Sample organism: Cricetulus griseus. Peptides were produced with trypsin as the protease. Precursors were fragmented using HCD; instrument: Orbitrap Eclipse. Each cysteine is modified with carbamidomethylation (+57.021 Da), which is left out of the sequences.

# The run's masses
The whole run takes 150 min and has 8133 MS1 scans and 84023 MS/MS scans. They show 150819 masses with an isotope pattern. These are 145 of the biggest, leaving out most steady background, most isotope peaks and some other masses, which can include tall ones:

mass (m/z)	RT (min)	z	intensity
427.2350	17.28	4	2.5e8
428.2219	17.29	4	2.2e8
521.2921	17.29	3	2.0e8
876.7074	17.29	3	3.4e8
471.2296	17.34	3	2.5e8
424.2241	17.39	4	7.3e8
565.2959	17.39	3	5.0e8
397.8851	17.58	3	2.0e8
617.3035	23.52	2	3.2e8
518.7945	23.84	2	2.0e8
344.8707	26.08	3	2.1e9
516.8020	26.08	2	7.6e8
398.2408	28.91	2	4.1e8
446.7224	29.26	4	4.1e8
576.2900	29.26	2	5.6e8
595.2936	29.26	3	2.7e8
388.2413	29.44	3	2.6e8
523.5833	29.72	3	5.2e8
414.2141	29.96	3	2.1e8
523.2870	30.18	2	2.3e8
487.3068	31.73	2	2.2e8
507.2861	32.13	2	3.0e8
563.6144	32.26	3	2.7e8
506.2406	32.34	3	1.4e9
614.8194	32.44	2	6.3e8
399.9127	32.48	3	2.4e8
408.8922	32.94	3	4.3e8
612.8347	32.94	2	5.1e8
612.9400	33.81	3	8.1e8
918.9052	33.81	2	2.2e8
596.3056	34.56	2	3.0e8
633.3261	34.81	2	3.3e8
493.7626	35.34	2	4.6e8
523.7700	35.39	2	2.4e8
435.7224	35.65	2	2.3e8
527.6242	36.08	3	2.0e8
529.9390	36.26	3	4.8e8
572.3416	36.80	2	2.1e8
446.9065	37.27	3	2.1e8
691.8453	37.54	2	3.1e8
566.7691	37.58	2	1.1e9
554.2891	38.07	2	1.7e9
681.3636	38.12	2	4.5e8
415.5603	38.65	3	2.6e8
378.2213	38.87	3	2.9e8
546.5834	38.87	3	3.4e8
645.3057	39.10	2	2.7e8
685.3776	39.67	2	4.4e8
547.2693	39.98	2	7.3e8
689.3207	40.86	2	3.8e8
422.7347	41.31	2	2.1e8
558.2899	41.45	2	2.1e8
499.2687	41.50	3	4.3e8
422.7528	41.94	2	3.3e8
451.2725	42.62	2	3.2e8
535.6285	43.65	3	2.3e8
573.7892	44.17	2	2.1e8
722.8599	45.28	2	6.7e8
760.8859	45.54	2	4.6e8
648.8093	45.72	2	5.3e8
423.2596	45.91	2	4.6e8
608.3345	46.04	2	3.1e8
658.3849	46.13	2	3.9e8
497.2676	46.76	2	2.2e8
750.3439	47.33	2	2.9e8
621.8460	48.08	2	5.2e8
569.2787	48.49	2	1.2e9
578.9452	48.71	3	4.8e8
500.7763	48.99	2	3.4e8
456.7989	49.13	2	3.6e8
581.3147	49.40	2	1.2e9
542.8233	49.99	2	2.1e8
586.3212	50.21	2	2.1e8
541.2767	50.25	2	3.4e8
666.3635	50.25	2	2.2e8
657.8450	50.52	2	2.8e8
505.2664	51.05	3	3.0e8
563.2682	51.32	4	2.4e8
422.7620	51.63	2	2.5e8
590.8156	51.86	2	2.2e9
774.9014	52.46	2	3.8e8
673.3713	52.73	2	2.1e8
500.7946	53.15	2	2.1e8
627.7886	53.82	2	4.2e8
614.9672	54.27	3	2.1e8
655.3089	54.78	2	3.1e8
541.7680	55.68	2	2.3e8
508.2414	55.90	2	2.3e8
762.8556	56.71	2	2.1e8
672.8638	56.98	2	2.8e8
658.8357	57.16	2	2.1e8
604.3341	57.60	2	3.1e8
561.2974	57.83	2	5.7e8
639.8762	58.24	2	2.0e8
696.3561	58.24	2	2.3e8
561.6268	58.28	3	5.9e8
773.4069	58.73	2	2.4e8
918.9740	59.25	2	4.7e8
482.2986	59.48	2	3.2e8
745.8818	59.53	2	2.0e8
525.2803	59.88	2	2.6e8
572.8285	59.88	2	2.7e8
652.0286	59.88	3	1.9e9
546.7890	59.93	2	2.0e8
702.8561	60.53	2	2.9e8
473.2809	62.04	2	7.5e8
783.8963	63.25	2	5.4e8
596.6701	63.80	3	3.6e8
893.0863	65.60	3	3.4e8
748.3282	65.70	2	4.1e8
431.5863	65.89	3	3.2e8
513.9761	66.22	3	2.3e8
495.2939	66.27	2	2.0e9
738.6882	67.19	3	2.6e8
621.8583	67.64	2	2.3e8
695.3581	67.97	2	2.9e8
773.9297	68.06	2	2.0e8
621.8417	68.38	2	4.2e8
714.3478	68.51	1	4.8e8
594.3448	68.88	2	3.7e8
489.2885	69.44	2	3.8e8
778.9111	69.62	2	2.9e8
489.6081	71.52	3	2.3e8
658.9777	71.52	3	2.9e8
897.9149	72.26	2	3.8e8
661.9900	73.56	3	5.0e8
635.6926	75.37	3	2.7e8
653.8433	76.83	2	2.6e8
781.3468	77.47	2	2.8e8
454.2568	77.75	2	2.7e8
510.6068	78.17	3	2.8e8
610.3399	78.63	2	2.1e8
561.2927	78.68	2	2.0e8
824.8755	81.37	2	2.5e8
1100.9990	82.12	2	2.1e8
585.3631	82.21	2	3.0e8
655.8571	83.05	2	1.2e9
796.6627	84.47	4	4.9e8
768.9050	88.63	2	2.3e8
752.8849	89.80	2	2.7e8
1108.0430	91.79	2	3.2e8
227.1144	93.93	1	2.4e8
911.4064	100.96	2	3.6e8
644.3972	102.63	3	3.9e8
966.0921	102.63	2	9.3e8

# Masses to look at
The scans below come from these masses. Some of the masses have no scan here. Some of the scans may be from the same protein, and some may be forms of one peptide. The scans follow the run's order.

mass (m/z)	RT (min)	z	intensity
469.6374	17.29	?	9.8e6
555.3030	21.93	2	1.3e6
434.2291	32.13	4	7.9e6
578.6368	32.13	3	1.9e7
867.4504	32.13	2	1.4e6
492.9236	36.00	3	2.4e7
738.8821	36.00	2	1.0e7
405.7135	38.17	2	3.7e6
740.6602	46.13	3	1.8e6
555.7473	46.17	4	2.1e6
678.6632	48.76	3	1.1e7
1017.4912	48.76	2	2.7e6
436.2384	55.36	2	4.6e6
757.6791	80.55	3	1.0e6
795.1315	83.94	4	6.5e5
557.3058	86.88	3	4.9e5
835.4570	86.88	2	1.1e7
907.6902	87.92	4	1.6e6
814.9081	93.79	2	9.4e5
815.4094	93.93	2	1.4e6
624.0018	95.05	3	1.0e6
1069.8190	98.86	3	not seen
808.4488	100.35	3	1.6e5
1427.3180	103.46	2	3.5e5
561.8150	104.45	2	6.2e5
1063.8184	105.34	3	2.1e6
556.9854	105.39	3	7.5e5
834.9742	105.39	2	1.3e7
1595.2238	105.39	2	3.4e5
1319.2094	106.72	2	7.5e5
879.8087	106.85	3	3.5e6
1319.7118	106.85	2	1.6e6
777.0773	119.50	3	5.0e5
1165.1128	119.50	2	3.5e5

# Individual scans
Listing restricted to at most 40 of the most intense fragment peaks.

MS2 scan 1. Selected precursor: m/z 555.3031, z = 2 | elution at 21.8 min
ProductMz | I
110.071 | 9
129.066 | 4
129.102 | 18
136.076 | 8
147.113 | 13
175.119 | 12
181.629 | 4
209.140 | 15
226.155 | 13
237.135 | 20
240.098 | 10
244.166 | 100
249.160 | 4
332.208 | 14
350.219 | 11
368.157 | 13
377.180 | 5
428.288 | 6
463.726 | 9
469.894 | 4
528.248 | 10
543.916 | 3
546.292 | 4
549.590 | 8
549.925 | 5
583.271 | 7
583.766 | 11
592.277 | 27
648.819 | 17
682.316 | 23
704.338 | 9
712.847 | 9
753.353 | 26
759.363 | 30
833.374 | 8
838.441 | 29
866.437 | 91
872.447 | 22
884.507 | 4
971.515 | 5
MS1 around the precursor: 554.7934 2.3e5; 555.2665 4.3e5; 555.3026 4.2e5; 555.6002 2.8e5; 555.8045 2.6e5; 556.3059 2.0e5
Candidates, best first:
#1 RSPPEDAIPK	probable, 90%
Source protein: Regulator of chromosome condensation (Rcc1, A0A9J7JUE9)
Annotation:
ion	m/z
y1	147.113
y2	244.166
y4	428.288
b6	682.316
b7	753.353
b7^2	377.180
b8	866.437
y1-18	129.102
y2-18	226.155
a8	838.441
precursor-18^2	546.292

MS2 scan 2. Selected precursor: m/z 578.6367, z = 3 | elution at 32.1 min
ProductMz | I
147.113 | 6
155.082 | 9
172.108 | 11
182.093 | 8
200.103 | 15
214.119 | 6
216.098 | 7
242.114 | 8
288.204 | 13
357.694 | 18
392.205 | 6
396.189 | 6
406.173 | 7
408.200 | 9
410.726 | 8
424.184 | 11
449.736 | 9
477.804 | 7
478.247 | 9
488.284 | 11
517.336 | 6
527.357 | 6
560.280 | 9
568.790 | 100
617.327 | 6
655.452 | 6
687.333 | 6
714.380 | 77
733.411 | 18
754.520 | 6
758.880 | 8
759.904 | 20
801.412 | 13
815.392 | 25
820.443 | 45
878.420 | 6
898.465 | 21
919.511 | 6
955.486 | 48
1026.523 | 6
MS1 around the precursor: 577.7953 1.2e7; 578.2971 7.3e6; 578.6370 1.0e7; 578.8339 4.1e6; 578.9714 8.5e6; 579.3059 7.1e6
Candidates, best first:
#1 SQDKLDQVSSEIKEK	secure, 99%
Source protein: Very-long-chain 3-oxoacyl-CoA reductase (Hsd17b12, G3HWX8)
Annotation:
ion	m/z
y1	147.113
y4	517.336
y6	733.411
y7	820.443
y7^2	410.726
y8	919.511
y13^2	759.904
b2	216.098
b6	687.333
b7	815.392
b7^2	408.200
Likely also present: QAGPSPEAELR, charge 2, m/z 577.80; its peaks: b2 200.103, y2 288.204, y4 488.284, y5 617.327, y6 714.380, y7 801.412, y8 898.465, y9 955.486, y10 1026.523

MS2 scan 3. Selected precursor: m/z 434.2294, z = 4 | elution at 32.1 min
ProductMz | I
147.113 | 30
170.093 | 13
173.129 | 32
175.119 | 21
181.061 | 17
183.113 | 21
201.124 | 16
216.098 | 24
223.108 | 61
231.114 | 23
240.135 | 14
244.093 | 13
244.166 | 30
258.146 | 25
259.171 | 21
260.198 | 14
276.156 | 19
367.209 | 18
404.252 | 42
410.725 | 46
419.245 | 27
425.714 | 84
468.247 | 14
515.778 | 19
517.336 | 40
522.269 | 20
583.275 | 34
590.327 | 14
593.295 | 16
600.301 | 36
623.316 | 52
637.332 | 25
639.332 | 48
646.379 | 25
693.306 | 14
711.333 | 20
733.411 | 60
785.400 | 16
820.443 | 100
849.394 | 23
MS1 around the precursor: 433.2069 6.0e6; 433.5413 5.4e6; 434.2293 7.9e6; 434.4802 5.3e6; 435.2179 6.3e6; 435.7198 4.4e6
Same neutral mass as scan 2, at another charge and at about the same time. The peaks in common include scan 2's b2, y1, y4, y6, y7 and y7^2.
Candidates, best first:
#1 SQDKLDQVSSEIKEK	secure, 99%
Source protein: Very-long-chain 3-oxoacyl-CoA reductase (Hsd17b12, G3HWX8)
Annotation:
ion	m/z
y1	147.113
y2	276.156
y3	404.252
y4	517.336
y4^2	259.171
y5	646.379
y6	733.411
y6^2	367.209
y7	820.443
y7^2	410.725
b2	216.098
y2-18	258.146
y9-17^2	515.778
b14-18^2	785.400
int QD	244.093

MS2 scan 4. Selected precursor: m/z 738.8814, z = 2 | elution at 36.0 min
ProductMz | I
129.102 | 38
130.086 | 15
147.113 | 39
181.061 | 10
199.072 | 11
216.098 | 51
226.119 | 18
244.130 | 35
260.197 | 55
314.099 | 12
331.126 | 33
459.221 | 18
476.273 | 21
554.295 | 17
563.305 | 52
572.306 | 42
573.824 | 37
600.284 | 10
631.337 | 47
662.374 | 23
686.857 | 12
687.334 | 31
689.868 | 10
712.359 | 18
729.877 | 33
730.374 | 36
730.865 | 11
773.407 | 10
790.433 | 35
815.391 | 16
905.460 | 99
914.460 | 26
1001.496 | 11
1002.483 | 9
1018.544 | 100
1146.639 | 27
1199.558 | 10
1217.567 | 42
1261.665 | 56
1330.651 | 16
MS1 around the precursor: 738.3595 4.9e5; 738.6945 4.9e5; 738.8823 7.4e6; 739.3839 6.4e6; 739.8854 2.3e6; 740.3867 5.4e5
Relative to scan 2, the neutral mass is about 257.14 Da lighter. Shared peaks include scan 2's b2, b6, b7 and y1. Shifted by that mass, divided by the ion's charge: scan 2's y4 to 260.197 (y2 here), y6 to 476.273 (y4 here), y7 to 563.305 (y5 here), y8 to 662.374 (y6 here), y13^2 to 631.337 (y11^2 here).
Candidates, best first:
#1 SQDKLDQVSSEIK	secure, 99%
Source protein: Very-long-chain 3-oxoacyl-CoA reductase (Hsd17b12, G3HWX8)
Annotation:
ion	m/z
y1	147.113
y2	260.197
y4	476.273
y5	563.305
y6	662.374
y7	790.433
y8	905.460
y9	1018.544
y10	1146.639
y10^2	573.824
y11	1261.665
y11^2	631.337
b2	216.098
b3	331.126
b4	459.221
b5	572.306
b6	687.334
b7	815.391
b8	914.460
b9	1001.496
b11	1217.567
b12	1330.651
y1-18	129.102
y1-17	130.086
y7-17	773.407
y12-17^2	686.857
b2-17	199.072
b3-17	314.099
b5-18	554.295
b11-18	1199.558
b11-18^2	600.284
precursor-18^2	729.877
precursor-17^2	730.374
int DK	244.130

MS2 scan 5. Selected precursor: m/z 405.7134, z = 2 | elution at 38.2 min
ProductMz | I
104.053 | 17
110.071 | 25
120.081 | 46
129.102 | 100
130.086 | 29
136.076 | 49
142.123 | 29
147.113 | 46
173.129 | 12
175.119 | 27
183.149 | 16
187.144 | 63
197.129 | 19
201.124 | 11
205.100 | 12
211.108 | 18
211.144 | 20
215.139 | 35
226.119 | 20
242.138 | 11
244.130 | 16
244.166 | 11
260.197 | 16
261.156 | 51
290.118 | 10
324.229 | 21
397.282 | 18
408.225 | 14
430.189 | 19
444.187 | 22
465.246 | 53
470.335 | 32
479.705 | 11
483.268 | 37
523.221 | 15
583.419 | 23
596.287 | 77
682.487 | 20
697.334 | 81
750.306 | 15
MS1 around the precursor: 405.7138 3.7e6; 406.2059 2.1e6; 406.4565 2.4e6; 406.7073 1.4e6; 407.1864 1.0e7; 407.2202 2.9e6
Candidates, best first:
#1 ITMGFNK	secure, 99%
Source protein: Very-long-chain 3-oxoacyl-CoA reductase (Hsd17b12, G3HWX8)
Annotation:
ion	m/z
y1	147.113
y2	261.156
y3	408.225
y4	465.246
y5	596.287
y6	697.334
b2	215.139
y1-18	129.102
y1-17	130.086
y2-17	244.130
b2-18	197.129
a2	187.144
int GF	205.100
int TMG	290.118
imm(M)	104.053
imm(F)	120.081

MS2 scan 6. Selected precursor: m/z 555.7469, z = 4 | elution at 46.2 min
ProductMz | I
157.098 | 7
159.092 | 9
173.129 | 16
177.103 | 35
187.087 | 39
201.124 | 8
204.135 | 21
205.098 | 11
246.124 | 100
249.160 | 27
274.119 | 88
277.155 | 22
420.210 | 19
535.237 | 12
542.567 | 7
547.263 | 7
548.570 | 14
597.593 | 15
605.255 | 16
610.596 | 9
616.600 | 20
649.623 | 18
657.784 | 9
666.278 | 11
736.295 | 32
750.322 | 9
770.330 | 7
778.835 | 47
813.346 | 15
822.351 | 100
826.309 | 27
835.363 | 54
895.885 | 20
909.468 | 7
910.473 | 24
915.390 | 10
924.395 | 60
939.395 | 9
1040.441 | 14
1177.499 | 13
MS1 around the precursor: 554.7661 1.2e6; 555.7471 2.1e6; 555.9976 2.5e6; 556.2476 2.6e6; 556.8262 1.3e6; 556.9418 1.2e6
Candidates, best first:
#1 SWVGFSGGQHHTICMDSEGK	secure, 99%
Source protein: Regulator of chromosome condensation (Rcc1, A0A9J7JUE9)
Annotation:
ion	m/z
y2	204.135
y4	420.210
y5	535.237
y6	666.278
y7	826.309
y8	939.395
y9	1040.441
y10	1177.499
y11^2	657.784
y13^2	750.322
y14^2	778.835
y15^2	822.351
y15^3	548.570
y16^2	895.885
y16^3	597.593
y17^2	924.395
y17^3	616.600
y18^3	649.623
b2	274.119
y15-18^2	813.346
y17-18^2	915.390
a2	246.124
int VG	157.098
int GF-28	177.103
int GF	205.098
imm(W)	159.092

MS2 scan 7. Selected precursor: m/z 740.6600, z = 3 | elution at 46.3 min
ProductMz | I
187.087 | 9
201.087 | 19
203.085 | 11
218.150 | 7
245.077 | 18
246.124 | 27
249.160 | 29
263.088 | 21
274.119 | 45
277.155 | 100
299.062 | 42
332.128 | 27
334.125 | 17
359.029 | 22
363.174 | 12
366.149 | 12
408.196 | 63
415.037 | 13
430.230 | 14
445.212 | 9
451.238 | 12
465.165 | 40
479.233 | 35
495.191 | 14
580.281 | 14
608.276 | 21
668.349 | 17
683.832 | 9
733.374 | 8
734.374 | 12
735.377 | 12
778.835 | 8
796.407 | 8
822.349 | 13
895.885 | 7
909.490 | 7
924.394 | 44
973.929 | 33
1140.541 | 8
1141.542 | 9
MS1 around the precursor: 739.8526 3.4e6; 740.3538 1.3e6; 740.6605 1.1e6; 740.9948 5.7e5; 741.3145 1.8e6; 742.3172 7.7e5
The same neutral mass as scan 6, in a different charge state and at about the same time. Shared peaks include that scan's b2, y14^2, y15^2, y16^2 and y17^2.
Candidates, best first:
#1 SWVGFSGGQHHTICMDSEGK	probable, 90%
Source protein: Regulator of chromosome condensation (Rcc1, A0A9J7JUE9)
Annotation:
ion	m/z
y14^2	778.835
y15^2	822.349
y16^2	895.885
y17^2	924.394
y18^2	973.929
b2	274.119
a2	246.124

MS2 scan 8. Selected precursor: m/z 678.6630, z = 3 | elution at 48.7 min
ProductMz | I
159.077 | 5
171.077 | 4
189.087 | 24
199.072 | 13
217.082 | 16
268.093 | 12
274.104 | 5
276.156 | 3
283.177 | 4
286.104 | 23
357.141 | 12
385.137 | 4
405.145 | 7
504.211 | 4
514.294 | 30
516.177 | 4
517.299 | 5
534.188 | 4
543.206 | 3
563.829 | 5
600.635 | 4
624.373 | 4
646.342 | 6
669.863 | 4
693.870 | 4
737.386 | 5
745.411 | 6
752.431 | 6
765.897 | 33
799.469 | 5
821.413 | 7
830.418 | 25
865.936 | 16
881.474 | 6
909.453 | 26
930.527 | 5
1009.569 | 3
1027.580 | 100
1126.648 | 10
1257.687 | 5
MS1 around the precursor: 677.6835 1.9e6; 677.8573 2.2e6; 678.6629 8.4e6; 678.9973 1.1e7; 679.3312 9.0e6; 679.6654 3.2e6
Candidates, best first:
#1 DTSAEGSEMVPGKVELQEK	secure, 99%
Source protein: Regulator of chromosome condensation (Rcc1, A0A9J7JUE9)
Annotation:
ion	m/z
y2	276.156
y4	517.299
y5	646.342
y6	745.411
y8	930.527
y9	1027.580
y9^2	514.294
y10	1126.648
y10^2	563.829
y11	1257.687
y12^2	693.870
y13^2	737.386
y14^2	765.897
y15^2	830.418
y16^2	865.936
y17^2	909.453
b2	217.082
y9-18	1009.569
y15-18^2	821.413
b2-18	199.072
b3-18	286.104
b4-18	357.141
b6-18	543.206
a2	189.087
int SA	159.077
int EGS	274.104
int PGK	283.177
int GSEM	405.145
int PGKVEL	624.373

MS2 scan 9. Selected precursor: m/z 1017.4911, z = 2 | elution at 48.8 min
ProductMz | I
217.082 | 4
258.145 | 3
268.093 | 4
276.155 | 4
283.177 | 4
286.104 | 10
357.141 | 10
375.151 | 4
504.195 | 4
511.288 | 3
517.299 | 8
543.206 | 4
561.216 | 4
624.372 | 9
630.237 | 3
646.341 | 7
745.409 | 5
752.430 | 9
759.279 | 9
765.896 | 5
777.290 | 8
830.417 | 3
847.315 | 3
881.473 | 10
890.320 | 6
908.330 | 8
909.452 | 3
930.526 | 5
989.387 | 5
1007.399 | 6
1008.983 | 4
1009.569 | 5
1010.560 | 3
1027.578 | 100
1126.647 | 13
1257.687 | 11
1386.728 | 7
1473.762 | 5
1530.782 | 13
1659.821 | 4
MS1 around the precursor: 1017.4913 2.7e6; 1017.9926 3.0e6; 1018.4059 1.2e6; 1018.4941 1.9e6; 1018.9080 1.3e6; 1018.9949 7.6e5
The same neutral mass as scan 8, in a different charge state and at about the same time. The peaks in common include scan 8's y6, y8, y9, y10, y11, y14^2, y15^2 and y17^2.
Candidates, best first:
#1 DTSAEGSEMVPGKVELQEK	secure, 99%
Source protein: Regulator of chromosome condensation (Rcc1, A0A9J7JUE9)
Annotation:
ion	m/z
y2	276.155
y4	517.299
y5	646.341
y6	745.409
y8	930.526
y9	1027.578
y10	1126.647
y11	1257.687
y12	1386.728
y13	1473.762
y14	1530.782
y14^2	765.896
y15	1659.821
y15^2	830.417
y17^2	909.452
b2	217.082
b4	375.151
b5	504.195
b6	561.216
b8	777.290
b9	908.330
b10	1007.399
y2-18	258.145
y9-18	1009.569
y9-17	1010.560
b3-18	286.104
b4-18	357.141
b6-18	543.206
b7-18	630.237
b8-18	759.279
b9-18	890.320
b10-18	989.387
precursor-17^2	1008.983
int PGK	283.177
int PGKVE	511.288
int PGKVEL	624.372

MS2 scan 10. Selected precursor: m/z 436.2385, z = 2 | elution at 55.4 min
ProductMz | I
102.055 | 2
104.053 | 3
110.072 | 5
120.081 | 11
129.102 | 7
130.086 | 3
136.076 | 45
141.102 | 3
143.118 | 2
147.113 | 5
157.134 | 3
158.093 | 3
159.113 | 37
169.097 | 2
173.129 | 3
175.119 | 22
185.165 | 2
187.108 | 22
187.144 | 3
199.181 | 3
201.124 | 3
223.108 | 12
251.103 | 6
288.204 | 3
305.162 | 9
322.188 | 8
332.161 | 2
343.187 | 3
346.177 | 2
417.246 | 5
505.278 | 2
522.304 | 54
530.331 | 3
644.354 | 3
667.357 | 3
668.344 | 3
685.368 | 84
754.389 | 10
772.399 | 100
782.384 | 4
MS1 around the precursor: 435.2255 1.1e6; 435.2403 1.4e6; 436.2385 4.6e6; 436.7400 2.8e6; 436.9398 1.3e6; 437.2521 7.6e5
Candidates, best first:
#1 VSYSLFR	secure, 99%
Source protein: Very-long-chain 3-oxoacyl-CoA reductase (Hsd17b12, G3HWX8)
Annotation:
ion	m/z
y1	175.119
y2	322.188
y4	522.304
y5	685.368
y5^2	343.187
y6	772.399
b2	187.108
y1-17	158.093
y2-17	305.162
y4-17	505.278
y5-18	667.357
y5-17	668.344
y6-18	754.389
b2-18	169.097
b3-18	332.161
a2	159.113
int SL-28	173.129
int SL	201.124
int SY-28	223.108
int SY	251.103
imm(F)	120.081
imm(Y)	136.076

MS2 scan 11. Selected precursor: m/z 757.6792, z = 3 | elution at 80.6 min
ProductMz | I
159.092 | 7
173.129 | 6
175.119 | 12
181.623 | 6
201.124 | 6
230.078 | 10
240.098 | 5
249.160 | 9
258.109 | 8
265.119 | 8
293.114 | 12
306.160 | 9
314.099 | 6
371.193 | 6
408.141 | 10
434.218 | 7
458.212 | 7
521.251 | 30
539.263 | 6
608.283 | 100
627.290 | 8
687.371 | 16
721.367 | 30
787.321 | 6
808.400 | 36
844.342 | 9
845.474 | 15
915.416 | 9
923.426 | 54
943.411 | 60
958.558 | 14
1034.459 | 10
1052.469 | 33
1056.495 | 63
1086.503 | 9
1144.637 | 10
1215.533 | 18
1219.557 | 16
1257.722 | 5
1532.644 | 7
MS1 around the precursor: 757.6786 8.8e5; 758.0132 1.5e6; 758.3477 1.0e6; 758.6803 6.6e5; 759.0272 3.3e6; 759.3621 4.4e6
Candidates, best first:
#1 DNLFHCGVLYEDSLSSQMR	secure, 99%
Source protein: Integral membrane protein 2 (Itm2c, A0A8C2LGW9)
Annotation:
ion	m/z
y1	175.119
y2	306.160
y3	434.218
y4	521.251
y5	608.283
y6	721.367
y7	808.400
y8	923.426
y9	1052.469
y10	1215.533
b2	230.078
b5	627.290
b6	787.321
b7	844.342
b8	943.411
b9	1056.495
b10	1219.557
y9-18	1034.459
b13-18	1532.644
a8	915.416
int SL-28	173.129
int SL	201.124
int YE-28	265.119
int YE	293.114
int YED	408.141
Likely also present: EQLWLANEGLITK, charge 2, m/z 757.92; its peaks: b2 258.109, b3 371.193, y8 845.474, y9 958.558, y10 1144.637, y11 1257.722

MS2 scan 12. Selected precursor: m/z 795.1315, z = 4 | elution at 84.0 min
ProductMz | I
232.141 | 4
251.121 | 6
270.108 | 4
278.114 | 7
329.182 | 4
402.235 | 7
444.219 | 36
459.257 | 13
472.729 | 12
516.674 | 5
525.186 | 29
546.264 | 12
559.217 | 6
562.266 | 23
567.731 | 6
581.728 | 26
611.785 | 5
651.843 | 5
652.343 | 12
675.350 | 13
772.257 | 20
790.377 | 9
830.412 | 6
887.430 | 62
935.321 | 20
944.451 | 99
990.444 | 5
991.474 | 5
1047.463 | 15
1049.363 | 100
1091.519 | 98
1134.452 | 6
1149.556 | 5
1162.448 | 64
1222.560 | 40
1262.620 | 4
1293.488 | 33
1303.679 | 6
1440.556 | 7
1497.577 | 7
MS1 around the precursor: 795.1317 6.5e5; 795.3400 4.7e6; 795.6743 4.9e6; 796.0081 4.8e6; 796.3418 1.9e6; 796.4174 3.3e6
Candidates, best first:
#1 VASGNDHLVMLTTEGDLYTLGCGDQGQLGR	uncertain, 60%
#2 none of these	uncertain, 40%
Source protein: Regulator of chromosome condensation (Rcc1, A0A9J7JUE9), if the peptide is right
Annotation:
ion	m/z
y2	232.141
y8	830.412
y9	990.444
y10	1047.463

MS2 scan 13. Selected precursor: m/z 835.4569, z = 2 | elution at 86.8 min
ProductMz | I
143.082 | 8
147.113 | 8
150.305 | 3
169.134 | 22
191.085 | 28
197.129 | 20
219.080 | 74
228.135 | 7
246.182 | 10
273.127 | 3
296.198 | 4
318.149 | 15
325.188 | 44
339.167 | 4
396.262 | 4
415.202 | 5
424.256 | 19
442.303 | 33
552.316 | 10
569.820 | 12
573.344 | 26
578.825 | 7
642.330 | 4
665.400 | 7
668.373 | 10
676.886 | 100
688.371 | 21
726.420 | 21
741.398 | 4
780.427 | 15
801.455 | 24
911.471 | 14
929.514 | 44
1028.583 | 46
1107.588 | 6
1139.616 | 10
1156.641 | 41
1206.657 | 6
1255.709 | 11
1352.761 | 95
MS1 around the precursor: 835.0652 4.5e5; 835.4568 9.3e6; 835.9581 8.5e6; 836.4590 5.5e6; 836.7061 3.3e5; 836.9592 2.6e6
Candidates, best first:
#1 SMVPVQVQLDMPVVK	secure, 99%
Source protein: Regulator of chromosome condensation (Rcc1, A0A9J7JUE9)
Annotation:
ion	m/z
y1	147.113
y2	246.182
y4	442.303
y5	573.344
y6	688.371
y7	801.455
y8	929.514
y9	1028.583
y10	1156.641
y10^2	578.825
y11	1255.709
y12	1352.761
y12^2	676.886
y13^2	726.420
b2	219.080
b3	318.149
b4	415.202
b6	642.330
b7	741.398
y10-17	1139.616
y10-18^2	569.820
y12-17^2	668.373
a2	191.085
int VP-28	169.134
int VP	197.129
int VQ	228.135
int VPV	296.198
int PVQ	325.188
int VPVQ	424.256
int PVQVQ	552.316
int PVQVQL	665.400

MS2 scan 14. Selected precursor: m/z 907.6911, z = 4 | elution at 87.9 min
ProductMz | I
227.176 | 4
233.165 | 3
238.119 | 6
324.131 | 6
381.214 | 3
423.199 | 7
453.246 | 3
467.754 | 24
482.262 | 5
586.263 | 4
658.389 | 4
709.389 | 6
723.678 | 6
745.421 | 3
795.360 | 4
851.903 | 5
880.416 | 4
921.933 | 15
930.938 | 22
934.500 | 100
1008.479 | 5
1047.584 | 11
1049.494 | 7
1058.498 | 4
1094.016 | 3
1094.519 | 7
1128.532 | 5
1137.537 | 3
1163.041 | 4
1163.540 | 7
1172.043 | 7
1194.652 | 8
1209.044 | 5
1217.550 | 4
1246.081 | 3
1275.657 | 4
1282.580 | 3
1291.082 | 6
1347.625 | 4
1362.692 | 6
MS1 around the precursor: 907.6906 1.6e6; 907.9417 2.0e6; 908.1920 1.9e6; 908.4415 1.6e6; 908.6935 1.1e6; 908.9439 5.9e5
Candidates, best first:
#1 EGHVYGFGLSNYHQLGTPGTASCFIPQNLTSFK	secure, 99%
Source protein: Regulator of chromosome condensation (Rcc1, A0A9J7JUE9)
Annotation:
ion	m/z
y3	381.214
y4	482.262
y6	709.389
y8	934.500
y8^2	467.754
y9	1047.584
y10	1194.652
b3	324.131
b4	423.199
b5	586.263
b14^2	795.360
b15^2	851.903
b16^2	880.416
b17^2	930.938
b20^2	1058.498
b21^2	1094.016
b22^2	1137.537
b23^2	1217.550
b24^2	1291.082
b25^2	1347.625
b29^3	1049.494
b17-18^2	921.933
b22-18^2	1128.532
b23-17^2	1209.044
b24-17^2	1282.580
int IPQN	453.246
b21^2+i	1094.519

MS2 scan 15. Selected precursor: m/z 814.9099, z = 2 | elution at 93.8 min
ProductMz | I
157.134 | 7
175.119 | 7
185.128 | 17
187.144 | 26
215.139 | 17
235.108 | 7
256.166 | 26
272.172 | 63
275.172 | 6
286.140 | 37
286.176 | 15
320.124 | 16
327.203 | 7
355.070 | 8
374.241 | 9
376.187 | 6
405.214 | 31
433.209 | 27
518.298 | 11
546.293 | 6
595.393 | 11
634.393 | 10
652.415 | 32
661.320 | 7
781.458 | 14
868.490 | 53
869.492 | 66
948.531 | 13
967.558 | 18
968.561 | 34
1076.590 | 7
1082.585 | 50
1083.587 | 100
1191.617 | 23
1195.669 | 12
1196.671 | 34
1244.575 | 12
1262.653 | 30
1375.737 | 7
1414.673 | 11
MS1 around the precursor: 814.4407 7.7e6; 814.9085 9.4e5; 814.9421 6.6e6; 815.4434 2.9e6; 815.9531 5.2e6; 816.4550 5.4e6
Candidates, best first:
#1 TIAVDFTLDDIYDK	uncertain, 60%
#2 none of these	uncertain, 40%
Source protein: Very-long-chain 3-oxoacyl-CoA reductase (Hsd17b12, G3HWX8), if the peptide is right
Annotation:
ion	m/z
y10	1244.575
y12	1414.673
b2	215.139
b3	286.176
a2	187.144
Likely also present: IGDFIDVSEGPLIPR, charge 2, m/z 814.44; its peaks: y1 175.119, y2 272.172, b3 286.140, b4 433.209, b5 546.293, y5 595.393, y6 652.415, b6 661.320, y7 781.458, y8 868.490, y9 967.558, y10 1082.585, y11 1195.669

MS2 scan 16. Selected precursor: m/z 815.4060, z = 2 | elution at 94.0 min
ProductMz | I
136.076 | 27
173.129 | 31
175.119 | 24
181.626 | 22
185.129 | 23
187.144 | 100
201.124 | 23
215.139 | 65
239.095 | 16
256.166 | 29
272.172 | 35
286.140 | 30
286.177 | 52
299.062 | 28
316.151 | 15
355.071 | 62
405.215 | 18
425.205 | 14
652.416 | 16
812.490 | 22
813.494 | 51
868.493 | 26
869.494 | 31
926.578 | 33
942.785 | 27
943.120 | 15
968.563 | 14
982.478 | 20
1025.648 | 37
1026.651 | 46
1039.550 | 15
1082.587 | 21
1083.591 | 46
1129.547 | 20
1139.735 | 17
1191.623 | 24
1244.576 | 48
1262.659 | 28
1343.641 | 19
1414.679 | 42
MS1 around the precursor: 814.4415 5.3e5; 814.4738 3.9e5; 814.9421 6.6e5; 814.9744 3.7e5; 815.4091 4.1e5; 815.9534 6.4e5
Candidates, best first:
#1 TIAVDFTLDDIYDK isolated at M+1	probable, 85%
#2 none of these	outside chance, 15%
Source protein: Very-long-chain 3-oxoacyl-CoA reductase (Hsd17b12, G3HWX8)
Annotation:
ion	m/z
y3	425.205
y8	982.478
y9	1129.547
y10	1244.576
y11	1343.641
y12	1414.679
b2	215.139
b3	286.177
a2	187.144
int AVD	286.140
imm(Y)	136.076

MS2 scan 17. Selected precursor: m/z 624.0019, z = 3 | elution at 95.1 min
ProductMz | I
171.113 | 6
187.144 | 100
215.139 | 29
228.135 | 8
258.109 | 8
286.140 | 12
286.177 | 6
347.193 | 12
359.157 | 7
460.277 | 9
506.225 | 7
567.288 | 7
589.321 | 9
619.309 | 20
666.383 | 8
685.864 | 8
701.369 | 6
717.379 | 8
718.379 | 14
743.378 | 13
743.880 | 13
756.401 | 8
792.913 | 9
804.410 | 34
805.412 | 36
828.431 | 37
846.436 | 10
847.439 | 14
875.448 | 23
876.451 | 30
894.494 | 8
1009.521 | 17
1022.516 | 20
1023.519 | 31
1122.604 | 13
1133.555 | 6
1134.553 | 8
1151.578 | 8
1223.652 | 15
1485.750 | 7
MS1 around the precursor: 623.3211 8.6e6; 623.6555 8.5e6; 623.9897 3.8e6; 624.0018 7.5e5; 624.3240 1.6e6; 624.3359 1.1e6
Candidates, best first:
#1 TIAVDFTLDDIYDKIK	secure, 99%
Source protein: Very-long-chain 3-oxoacyl-CoA reductase (Hsd17b12, G3HWX8)
Annotation:
ion	m/z
y5	666.383
y7	894.494
y8	1009.521
y9	1122.604
y10	1223.652
y11^2	685.864
y12	1485.750
y12^2	743.378
y13^2	792.913
y14^2	828.431
b2	215.139
b3	286.177
a2	187.144
int AV	171.113
int AVD	286.140
y12^2+i	743.880
Likely also present: ITGEAFVQFASQELAEK, charge 3, m/z 623.32; its peaks: y3 347.193, y4 460.277, y5 589.321, b6 619.309, y6 717.379, b7 718.379, y7 804.410, b8 846.436, y8 875.448, y9 1022.516, b11 1151.578

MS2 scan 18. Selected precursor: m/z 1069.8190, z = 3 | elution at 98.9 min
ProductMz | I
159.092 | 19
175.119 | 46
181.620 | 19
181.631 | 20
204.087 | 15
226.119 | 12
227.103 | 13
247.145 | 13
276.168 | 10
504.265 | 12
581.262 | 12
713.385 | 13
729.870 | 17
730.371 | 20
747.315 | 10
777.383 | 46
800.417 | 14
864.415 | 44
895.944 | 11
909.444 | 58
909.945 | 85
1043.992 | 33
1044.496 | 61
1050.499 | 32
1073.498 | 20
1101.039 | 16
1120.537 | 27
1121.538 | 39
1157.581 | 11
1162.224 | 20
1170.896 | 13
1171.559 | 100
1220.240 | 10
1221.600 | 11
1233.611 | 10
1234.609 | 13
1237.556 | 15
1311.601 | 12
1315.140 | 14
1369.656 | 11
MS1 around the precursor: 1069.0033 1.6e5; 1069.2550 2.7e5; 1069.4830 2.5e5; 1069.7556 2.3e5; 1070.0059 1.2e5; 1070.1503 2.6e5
Candidates, best first:
#1 VFAWGMGTNYQLGTGQEEDAWSPVEM(+15.99)TGK isolated at M+2	probable, 90%
Source protein: Regulator of chromosome condensation (Rcc1, A0A9J7JUE9)
Annotation:
ion	m/z
y5	581.262
y7	777.383
y8	864.415
y9	1050.499
y10	1121.538
b2	247.145
b4	504.265
y7-64	713.385
y8-64	800.417
b11-18	1237.556
imm(W)	159.092

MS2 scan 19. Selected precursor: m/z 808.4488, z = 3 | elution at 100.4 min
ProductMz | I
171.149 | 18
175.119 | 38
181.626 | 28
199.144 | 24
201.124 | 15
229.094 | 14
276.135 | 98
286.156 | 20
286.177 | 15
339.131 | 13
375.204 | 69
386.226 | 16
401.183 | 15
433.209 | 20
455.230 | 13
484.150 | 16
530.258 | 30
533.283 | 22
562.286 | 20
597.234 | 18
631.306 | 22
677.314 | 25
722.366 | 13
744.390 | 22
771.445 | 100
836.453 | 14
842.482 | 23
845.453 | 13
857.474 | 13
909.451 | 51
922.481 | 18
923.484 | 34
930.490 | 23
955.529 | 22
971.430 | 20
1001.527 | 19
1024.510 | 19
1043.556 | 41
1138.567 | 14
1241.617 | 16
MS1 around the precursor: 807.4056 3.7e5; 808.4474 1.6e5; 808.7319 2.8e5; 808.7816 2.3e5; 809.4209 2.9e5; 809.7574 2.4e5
Candidates, best first:
#1 VVSPGIDLSGLTLQSNAPPSMLVK	uncertain, 60%
#2 none of these	uncertain, 40%
Source protein: Mothers against decapentaplegic homolog (Smad4, A0A061IE76), if the peptide is right
Annotation:
ion	m/z
y7	771.445
y7^2	386.226
y8	842.482
y10	1043.556
b2	199.144
b3	286.177
a2	171.149

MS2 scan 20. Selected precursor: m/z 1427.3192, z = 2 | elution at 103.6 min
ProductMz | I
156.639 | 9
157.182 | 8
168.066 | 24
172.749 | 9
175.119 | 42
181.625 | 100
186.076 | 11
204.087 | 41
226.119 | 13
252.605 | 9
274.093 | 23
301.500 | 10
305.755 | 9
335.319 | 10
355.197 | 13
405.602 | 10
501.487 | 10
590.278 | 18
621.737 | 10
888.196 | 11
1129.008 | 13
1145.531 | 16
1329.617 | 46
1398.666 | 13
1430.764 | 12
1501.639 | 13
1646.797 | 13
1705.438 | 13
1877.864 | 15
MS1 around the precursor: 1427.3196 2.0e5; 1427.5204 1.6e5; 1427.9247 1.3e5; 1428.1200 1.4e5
Candidates, best first: none found

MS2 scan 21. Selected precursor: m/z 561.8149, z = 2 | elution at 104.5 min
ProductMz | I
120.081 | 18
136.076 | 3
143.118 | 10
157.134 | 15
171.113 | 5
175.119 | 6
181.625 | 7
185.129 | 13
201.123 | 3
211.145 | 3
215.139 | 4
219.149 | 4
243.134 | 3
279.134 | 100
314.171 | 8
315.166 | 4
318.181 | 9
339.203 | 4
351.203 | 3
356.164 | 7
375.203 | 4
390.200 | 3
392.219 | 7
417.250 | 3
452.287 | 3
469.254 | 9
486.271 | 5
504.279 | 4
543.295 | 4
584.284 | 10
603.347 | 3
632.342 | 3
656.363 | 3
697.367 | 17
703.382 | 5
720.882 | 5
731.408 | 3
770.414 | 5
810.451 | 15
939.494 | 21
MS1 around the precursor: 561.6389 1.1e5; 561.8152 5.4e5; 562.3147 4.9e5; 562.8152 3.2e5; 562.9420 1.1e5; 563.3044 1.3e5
Candidates, best first:
#1 GIFVQSVLPY	secure, 98%
Source protein: Very-long-chain 3-oxoacyl-CoA reductase (Hsd17b12, G3HWX8)
Annotation:
ion	m/z
y2	279.134
y3	392.219
b2	171.113
b3	318.181
b4	417.250
b6	632.342
b7	731.408
a2	143.118
int LP	211.145
int VQS	315.166
int FVQ	375.203
imm(F)	120.081
imm(Y)	136.076

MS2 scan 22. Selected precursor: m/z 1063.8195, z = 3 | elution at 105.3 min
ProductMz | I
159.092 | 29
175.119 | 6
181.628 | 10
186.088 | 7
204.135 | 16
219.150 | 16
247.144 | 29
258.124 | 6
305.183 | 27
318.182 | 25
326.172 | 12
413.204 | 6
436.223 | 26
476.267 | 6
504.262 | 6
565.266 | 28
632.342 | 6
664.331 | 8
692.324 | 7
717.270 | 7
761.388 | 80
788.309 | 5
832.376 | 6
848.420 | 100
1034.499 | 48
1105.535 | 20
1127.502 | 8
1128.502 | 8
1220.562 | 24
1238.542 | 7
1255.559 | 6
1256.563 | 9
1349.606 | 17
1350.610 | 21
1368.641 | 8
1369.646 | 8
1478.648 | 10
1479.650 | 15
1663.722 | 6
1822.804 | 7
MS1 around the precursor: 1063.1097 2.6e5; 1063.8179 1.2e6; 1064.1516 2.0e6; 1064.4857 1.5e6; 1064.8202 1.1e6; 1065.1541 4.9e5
Candidates, best first:
#1 VFAWGMGTNYQLGTGQEEDAWSPVEMTGK	secure, 99%
Source protein: Regulator of chromosome condensation (Rcc1, A0A9J7JUE9)
Annotation:
ion	m/z
y2	204.135
y3	305.183
y4	436.223
y5	565.266
y6	664.331
y7	761.388
y8	848.420
y9	1034.499
y10	1105.535
y11	1220.562
y12	1349.606
y13	1478.648
y15	1663.722
y15^2	832.376
b2	247.144
b3	318.182
b4	504.262
b6	692.324
b10	1127.502
b11	1255.559
b12	1368.641
b11-17	1238.542
a2	219.150
a4	476.267
int GQ	186.088
int AW	258.124
int PVE	326.172
int SPVE	413.204
imm(W)	159.092
b10+i	1128.502
b11+i	1256.563
y12+i	1350.610
b12+i	1369.646
y13+i	1479.650

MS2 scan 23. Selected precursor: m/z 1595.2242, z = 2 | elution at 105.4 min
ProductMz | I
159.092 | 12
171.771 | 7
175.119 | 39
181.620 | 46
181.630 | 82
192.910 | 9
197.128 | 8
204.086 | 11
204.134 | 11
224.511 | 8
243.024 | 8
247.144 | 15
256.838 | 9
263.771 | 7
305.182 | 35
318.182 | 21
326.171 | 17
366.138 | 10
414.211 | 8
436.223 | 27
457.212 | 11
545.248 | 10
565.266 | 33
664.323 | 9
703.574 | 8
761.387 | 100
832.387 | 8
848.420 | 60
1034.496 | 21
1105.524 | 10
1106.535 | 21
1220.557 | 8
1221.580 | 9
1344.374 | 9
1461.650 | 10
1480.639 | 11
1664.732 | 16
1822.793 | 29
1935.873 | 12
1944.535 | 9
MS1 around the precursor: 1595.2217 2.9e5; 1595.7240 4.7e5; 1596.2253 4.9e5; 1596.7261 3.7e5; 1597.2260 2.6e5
The same neutral mass as scan 22, in a different charge state and at about the same time. Recurring here: that scan's y2, y3, y4, y5, y7, y8, y9 and y11.
Candidates, best first:
#1 VFAWGMGTNYQLGTGQEEDAWSPVEMTGK	probable, 90%
Source protein: Regulator of chromosome condensation (Rcc1, A0A9J7JUE9)
Annotation:
ion	m/z
y2	204.134
y3	305.182
y4	436.223
y5	565.266
y7	761.387
y8	848.420
y9	1034.496
y11	1220.557
b2	247.144
b3	318.182
b8-18	832.387
int PV	197.128
int PVE	326.171
int PVEM	457.212
imm(W)	159.092

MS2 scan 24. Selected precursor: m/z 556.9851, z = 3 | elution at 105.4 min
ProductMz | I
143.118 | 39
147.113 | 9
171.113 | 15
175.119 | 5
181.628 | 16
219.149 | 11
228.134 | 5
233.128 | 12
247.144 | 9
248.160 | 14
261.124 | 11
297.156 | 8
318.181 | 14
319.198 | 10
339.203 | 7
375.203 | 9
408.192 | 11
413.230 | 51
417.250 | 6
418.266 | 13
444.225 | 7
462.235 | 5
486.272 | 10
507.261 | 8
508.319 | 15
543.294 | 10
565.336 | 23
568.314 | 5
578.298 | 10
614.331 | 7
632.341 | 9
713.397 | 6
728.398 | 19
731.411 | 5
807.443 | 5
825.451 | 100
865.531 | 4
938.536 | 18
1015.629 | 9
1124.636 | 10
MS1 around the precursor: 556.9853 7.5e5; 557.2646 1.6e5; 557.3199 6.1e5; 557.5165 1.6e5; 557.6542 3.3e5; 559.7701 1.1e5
Against scan 21, the neutral mass is about 546.32 Da heavier. The peaks in common include that scan's b2, b3, b4, b6 and b7. Moved by the same mass: scan 21's y2 to 825.451 (y7 here), y3 to 938.536 (y8 here).
Candidates, best first:
#1 GIFVQSVLPYFVATK	secure, 99%
Source protein: Very-long-chain 3-oxoacyl-CoA reductase (Hsd17b12, G3HWX8)
Annotation:
ion	m/z
y1	147.113
y2	248.160
y3	319.198
y4	418.266
y5	565.336
y6	728.398
y7	825.451
y7^2	413.230
y8	938.536
y10	1124.636
b2	171.113
b3	318.181
b4	417.250
b6	632.341
b7	731.411
y7-18	807.443
b6-18	614.331
b7-18	713.397
a2	143.118
int FV-28	219.149
int VQ	228.134
int PY-28	233.128
int FV	247.144
int PY	261.124
int FVQ	375.203
int PYF	408.192
int FVQS	462.235
int PYFV	507.261
int PYFVA	578.298

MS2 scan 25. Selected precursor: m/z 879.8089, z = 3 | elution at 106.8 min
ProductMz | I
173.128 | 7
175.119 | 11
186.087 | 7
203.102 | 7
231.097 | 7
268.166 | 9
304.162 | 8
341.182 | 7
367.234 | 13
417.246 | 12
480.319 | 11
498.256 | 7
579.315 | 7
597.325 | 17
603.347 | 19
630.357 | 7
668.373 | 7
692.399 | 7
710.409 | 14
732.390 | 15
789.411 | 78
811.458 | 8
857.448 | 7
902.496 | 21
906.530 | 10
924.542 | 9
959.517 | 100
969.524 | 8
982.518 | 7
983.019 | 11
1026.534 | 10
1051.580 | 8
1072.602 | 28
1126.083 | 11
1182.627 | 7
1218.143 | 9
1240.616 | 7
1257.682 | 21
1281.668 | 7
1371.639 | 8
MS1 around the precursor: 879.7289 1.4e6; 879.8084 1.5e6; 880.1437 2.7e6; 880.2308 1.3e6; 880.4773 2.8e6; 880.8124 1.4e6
Candidates, best first:
#1 TEPGLVLTLGQGDVGQLGLGESVLER	secure, 99%
Source protein: Regulator of chromosome condensation (Rcc1, A0A9J7JUE9)
Annotation:
ion	m/z
y1	175.119
y2	304.162
y3	417.246
y5	603.347
y6	732.390
y7	789.411
y8	902.496
y9	959.517
y10	1072.602
y12	1257.682
y17^2	857.448
b2	231.097
b5	498.256
b6	597.325
b7	710.409
b8	811.458
b9	924.542
b13	1281.668
b6-18	579.315
b7-18	692.399
b9-18	906.530
a2	203.102
int GQ	186.087
int PGL	268.166
int PGLV	367.234
int PGLVL	480.319

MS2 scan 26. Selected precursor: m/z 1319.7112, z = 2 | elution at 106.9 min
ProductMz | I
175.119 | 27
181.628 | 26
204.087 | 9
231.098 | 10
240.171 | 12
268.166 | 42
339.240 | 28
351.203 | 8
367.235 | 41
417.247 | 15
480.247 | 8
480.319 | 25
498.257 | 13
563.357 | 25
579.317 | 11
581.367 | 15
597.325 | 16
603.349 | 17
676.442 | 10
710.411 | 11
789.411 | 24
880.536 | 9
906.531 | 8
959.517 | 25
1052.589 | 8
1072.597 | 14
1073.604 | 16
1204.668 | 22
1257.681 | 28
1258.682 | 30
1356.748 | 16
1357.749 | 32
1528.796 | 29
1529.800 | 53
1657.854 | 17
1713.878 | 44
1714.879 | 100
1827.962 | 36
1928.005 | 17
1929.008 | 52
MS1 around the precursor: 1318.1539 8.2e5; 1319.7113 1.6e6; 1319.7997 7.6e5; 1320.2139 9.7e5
Candidates, best first:
#1 TEPGLVLTLGQGDVGQLGLGESVLER isolated at M+1	favoured, 65%
#2 TEPGLVLTLGQ(+0.98)GDVGQLGLGESVLER	outside chance, 30%
Source protein: Regulator of chromosome condensation (Rcc1, A0A9J7JUE9)
Annotation, taking the likeliest candidate:
ion	m/z
y1	175.119
y3	417.247
y5	603.349
y7	789.411
y9	959.517
y10	1072.597
y12	1257.681
y13	1356.748
y15	1528.796
y17	1713.878
y19	1928.005
b2	231.098
b5	498.257
b6	597.325
b7	710.411
b5-18	480.247
b6-18	579.317
b9-18	906.531
int PGL	268.166
int PGLV	367.235
int PGLVL	480.319
int PGLVLT	581.367
y10+i	1073.604
y12+i	1258.682
y13+i	1357.749
y15+i	1529.800
y17+i	1714.879
y19+i	1929.008

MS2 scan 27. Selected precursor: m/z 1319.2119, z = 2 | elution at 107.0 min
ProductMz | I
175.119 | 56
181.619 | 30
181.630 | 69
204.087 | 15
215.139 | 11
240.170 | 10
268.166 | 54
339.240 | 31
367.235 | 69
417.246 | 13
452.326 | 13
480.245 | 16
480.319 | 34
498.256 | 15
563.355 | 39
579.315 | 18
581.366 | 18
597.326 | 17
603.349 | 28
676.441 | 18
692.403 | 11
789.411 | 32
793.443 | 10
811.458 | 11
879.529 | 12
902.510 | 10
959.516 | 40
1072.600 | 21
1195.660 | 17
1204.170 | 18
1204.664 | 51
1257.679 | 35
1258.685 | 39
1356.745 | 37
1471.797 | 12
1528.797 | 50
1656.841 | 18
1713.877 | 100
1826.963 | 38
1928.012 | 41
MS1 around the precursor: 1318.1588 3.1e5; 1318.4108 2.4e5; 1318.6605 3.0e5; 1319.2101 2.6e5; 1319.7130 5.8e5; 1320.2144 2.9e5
Same neutral mass as scan 25, in a different charge state and at about the same time. Recurring here: scan 25's b8, y1, y3, y5, y7, y9, y10 and y12.
Candidates, best first:
#1 TEPGLVLTLGQGDVGQLGLGESVLER	secure, 99%
Source protein: Regulator of chromosome condensation (Rcc1, A0A9J7JUE9)
Annotation:
ion	m/z
y1	175.119
y3	417.246
y5	603.349
y7	789.411
y9	959.516
y10	1072.600
y12	1257.679
y13	1356.745
y15	1528.797
y17	1713.877
y18	1826.963
y19	1928.012
y24^2	1204.170
b5	498.256
b6	597.326
b8	811.458
y24-17^2	1195.660
b5-18	480.245
b6-18	579.315
b7-18	692.403
b8-18	793.443
int LT	215.139
int PGL	268.166
int PGLV	367.235
int PGLVL	480.319
int PGLVLT	581.366
y24^2+i	1204.664
y12+i	1258.685

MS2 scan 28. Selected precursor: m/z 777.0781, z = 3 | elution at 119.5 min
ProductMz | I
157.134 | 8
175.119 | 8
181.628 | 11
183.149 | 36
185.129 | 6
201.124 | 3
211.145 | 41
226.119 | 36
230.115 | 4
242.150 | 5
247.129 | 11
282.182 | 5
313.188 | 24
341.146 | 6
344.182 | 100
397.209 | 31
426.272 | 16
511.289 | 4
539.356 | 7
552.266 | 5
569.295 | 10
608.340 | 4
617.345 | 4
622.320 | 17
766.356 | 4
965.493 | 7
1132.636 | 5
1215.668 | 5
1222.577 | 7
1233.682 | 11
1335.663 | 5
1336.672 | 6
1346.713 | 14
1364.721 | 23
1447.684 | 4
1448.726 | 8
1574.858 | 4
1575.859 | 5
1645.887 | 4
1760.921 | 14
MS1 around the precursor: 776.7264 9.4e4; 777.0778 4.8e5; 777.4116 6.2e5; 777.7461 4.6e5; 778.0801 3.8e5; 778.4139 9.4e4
Candidates, best first:
#1 ALQLLDEVLHTMPIADPQPLD	secure, 99%
Source protein: Mothers against decapentaplegic homolog (Smad4, A0A061IE76)
Annotation:
ion	m/z
y2	247.129
y3	344.182
y5	569.295
y9	965.493
b2	185.129
b3	313.188
b4	426.272
b5	539.356
b10	1132.636
b11	1233.682
b11^2	617.345
b12	1364.721
b14	1574.858
b15	1645.887
b16	1760.921
y5-17	552.266
b11-18	1215.668
b11-18^2	608.340
b12-18	1346.713
a2	157.134
int PI-28	183.149
int PI	211.145
int PQ	226.119
int LQ	242.150
int PIA	282.182
int DPQ	341.146
int PIAD	397.209
int PIADPQ	622.320
b14+i	1575.859

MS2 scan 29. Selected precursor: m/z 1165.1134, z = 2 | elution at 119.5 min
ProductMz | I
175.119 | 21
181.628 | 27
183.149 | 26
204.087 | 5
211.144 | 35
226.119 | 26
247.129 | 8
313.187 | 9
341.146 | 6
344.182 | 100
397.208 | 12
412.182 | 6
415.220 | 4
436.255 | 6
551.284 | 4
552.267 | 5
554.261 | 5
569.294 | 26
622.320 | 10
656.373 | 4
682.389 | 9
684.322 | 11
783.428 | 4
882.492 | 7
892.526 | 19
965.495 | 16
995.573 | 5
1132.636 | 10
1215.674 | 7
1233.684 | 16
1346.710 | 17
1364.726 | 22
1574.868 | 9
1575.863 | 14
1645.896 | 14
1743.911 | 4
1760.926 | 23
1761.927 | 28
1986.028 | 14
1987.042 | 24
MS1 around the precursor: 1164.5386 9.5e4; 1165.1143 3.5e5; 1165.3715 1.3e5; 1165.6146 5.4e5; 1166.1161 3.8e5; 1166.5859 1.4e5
Same neutral mass as scan 28, in a different charge state and at about the same time. The peaks in common include that scan's b12, b14, b15, b16, y2, y3, y5 and y9.
Candidates, best first:
#1 ALQLLDEVLHTMPIADPQPLD	secure, 99%
Source protein: Mothers against decapentaplegic homolog (Smad4, A0A061IE76)
Annotation:
ion	m/z
y2	247.129
y3	344.182
y5	569.294
y6	684.322
y9	965.495
b3	313.187
b7	783.428
b8	882.492
b9	995.573
b10	1132.636
b11	1233.684
b12	1364.726
b14	1574.868
b15	1645.896
b16	1760.926
b18	1986.028
y5-18	551.284
y5-17	552.267
b11-18	1215.674
b12-18	1346.710
b16-17	1743.911
int PI-28	183.149
int PI	211.144
int PQ	226.119
int DPQ	341.146
int PIAD	397.208
int ADPQ	412.182
int PQPL	436.255
int PIADPQ	622.320
b14+i	1575.863
b16+i	1761.927
b18+i	1987.042

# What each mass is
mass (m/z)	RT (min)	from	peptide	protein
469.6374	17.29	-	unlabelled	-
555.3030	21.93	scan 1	RSPPEDAIPK	Rcc1
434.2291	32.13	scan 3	SQDKLDQVSSEIKEK	Hsd17b12
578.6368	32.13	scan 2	SQDKLDQVSSEIKEK	Hsd17b12
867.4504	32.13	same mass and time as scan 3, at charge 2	SQDKLDQVSSEIKEK	Hsd17b12
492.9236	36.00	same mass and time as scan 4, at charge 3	SQDKLDQVSSEIK	Hsd17b12
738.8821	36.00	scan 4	SQDKLDQVSSEIK	Hsd17b12
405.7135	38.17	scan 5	ITMGFNK	Hsd17b12
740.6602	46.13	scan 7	SWVGFSGGQHHTICMDSEGK	Rcc1
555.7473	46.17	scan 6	SWVGFSGGQHHTICMDSEGK	Rcc1
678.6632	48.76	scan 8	DTSAEGSEMVPGKVELQEK	Rcc1
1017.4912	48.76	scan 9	DTSAEGSEMVPGKVELQEK	Rcc1
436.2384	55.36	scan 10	VSYSLFR	Hsd17b12
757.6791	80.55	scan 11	DNLFHCGVLYEDSLSSQMR	Itm2c
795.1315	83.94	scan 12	VASGNDHLVMLTTEGDLYTLGCGDQGQLGR (uncertain)	Rcc1, if the peptide is right
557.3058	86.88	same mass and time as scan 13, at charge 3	SMVPVQVQLDMPVVK	Rcc1
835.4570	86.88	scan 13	SMVPVQVQLDMPVVK	Rcc1
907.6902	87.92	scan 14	EGHVYGFGLSNYHQLGTPGTASCFIPQNLTSFK	Rcc1
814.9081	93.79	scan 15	TIAVDFTLDDIYDK (uncertain)	Hsd17b12, if the peptide is right
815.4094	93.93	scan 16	TIAVDFTLDDIYDK isolated at M+1	Hsd17b12
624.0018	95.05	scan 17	TIAVDFTLDDIYDKIK	Hsd17b12
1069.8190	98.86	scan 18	VFAWGMGTNYQLGTGQEEDAWSPVEM(+15.99)TGK isolated at M+2	Rcc1
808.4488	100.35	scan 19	VVSPGIDLSGLTLQSNAPPSMLVK (uncertain)	Smad4, if the peptide is right
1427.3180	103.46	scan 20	unlabelled	-
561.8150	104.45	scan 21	GIFVQSVLPY	Hsd17b12
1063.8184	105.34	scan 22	VFAWGMGTNYQLGTGQEEDAWSPVEMTGK	Rcc1
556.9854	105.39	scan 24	GIFVQSVLPYFVATK	Hsd17b12
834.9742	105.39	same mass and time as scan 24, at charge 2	GIFVQSVLPYFVATK	Hsd17b12
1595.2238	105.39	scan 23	VFAWGMGTNYQLGTGQEEDAWSPVEMTGK	Rcc1
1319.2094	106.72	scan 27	TEPGLVLTLGQGDVGQLGLGESVLER	Rcc1
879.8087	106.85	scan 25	TEPGLVLTLGQGDVGQLGLGESVLER	Rcc1
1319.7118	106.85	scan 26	TEPGLVLTLGQGDVGQLGLGESVLER isolated at M+1 (uncertain)	Rcc1
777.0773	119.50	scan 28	ALQLLDEVLHTMPIADPQPLD	Smad4
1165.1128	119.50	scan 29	ALQLLDEVLHTMPIADPQPLD	Smad4

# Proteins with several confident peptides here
- Scans 1, 6, 7, 8, 9, 13, 14, 18, 22, 23, 25, 26 and 27: 7 peptides of Regulator of chromosome condensation (Rcc1, A0A9J7JUE9). These scans cover residues 43-52, 78-103, 148-166, 208-222, 304-336, 341-360 and 412-440 of its 467 residues. Scan 12 may belong here too.
- Scans 2, 3, 4, 5, 10, 16, 17, 21 and 24: 8 peptides of Very-long-chain 3-oxoacyl-CoA reductase (Hsd17b12, G3HWX8). These scans cover residues 26-32, 83-97, 104-119, 224-238 and 293-299 of its 312 residues. Scan 15 may belong here too.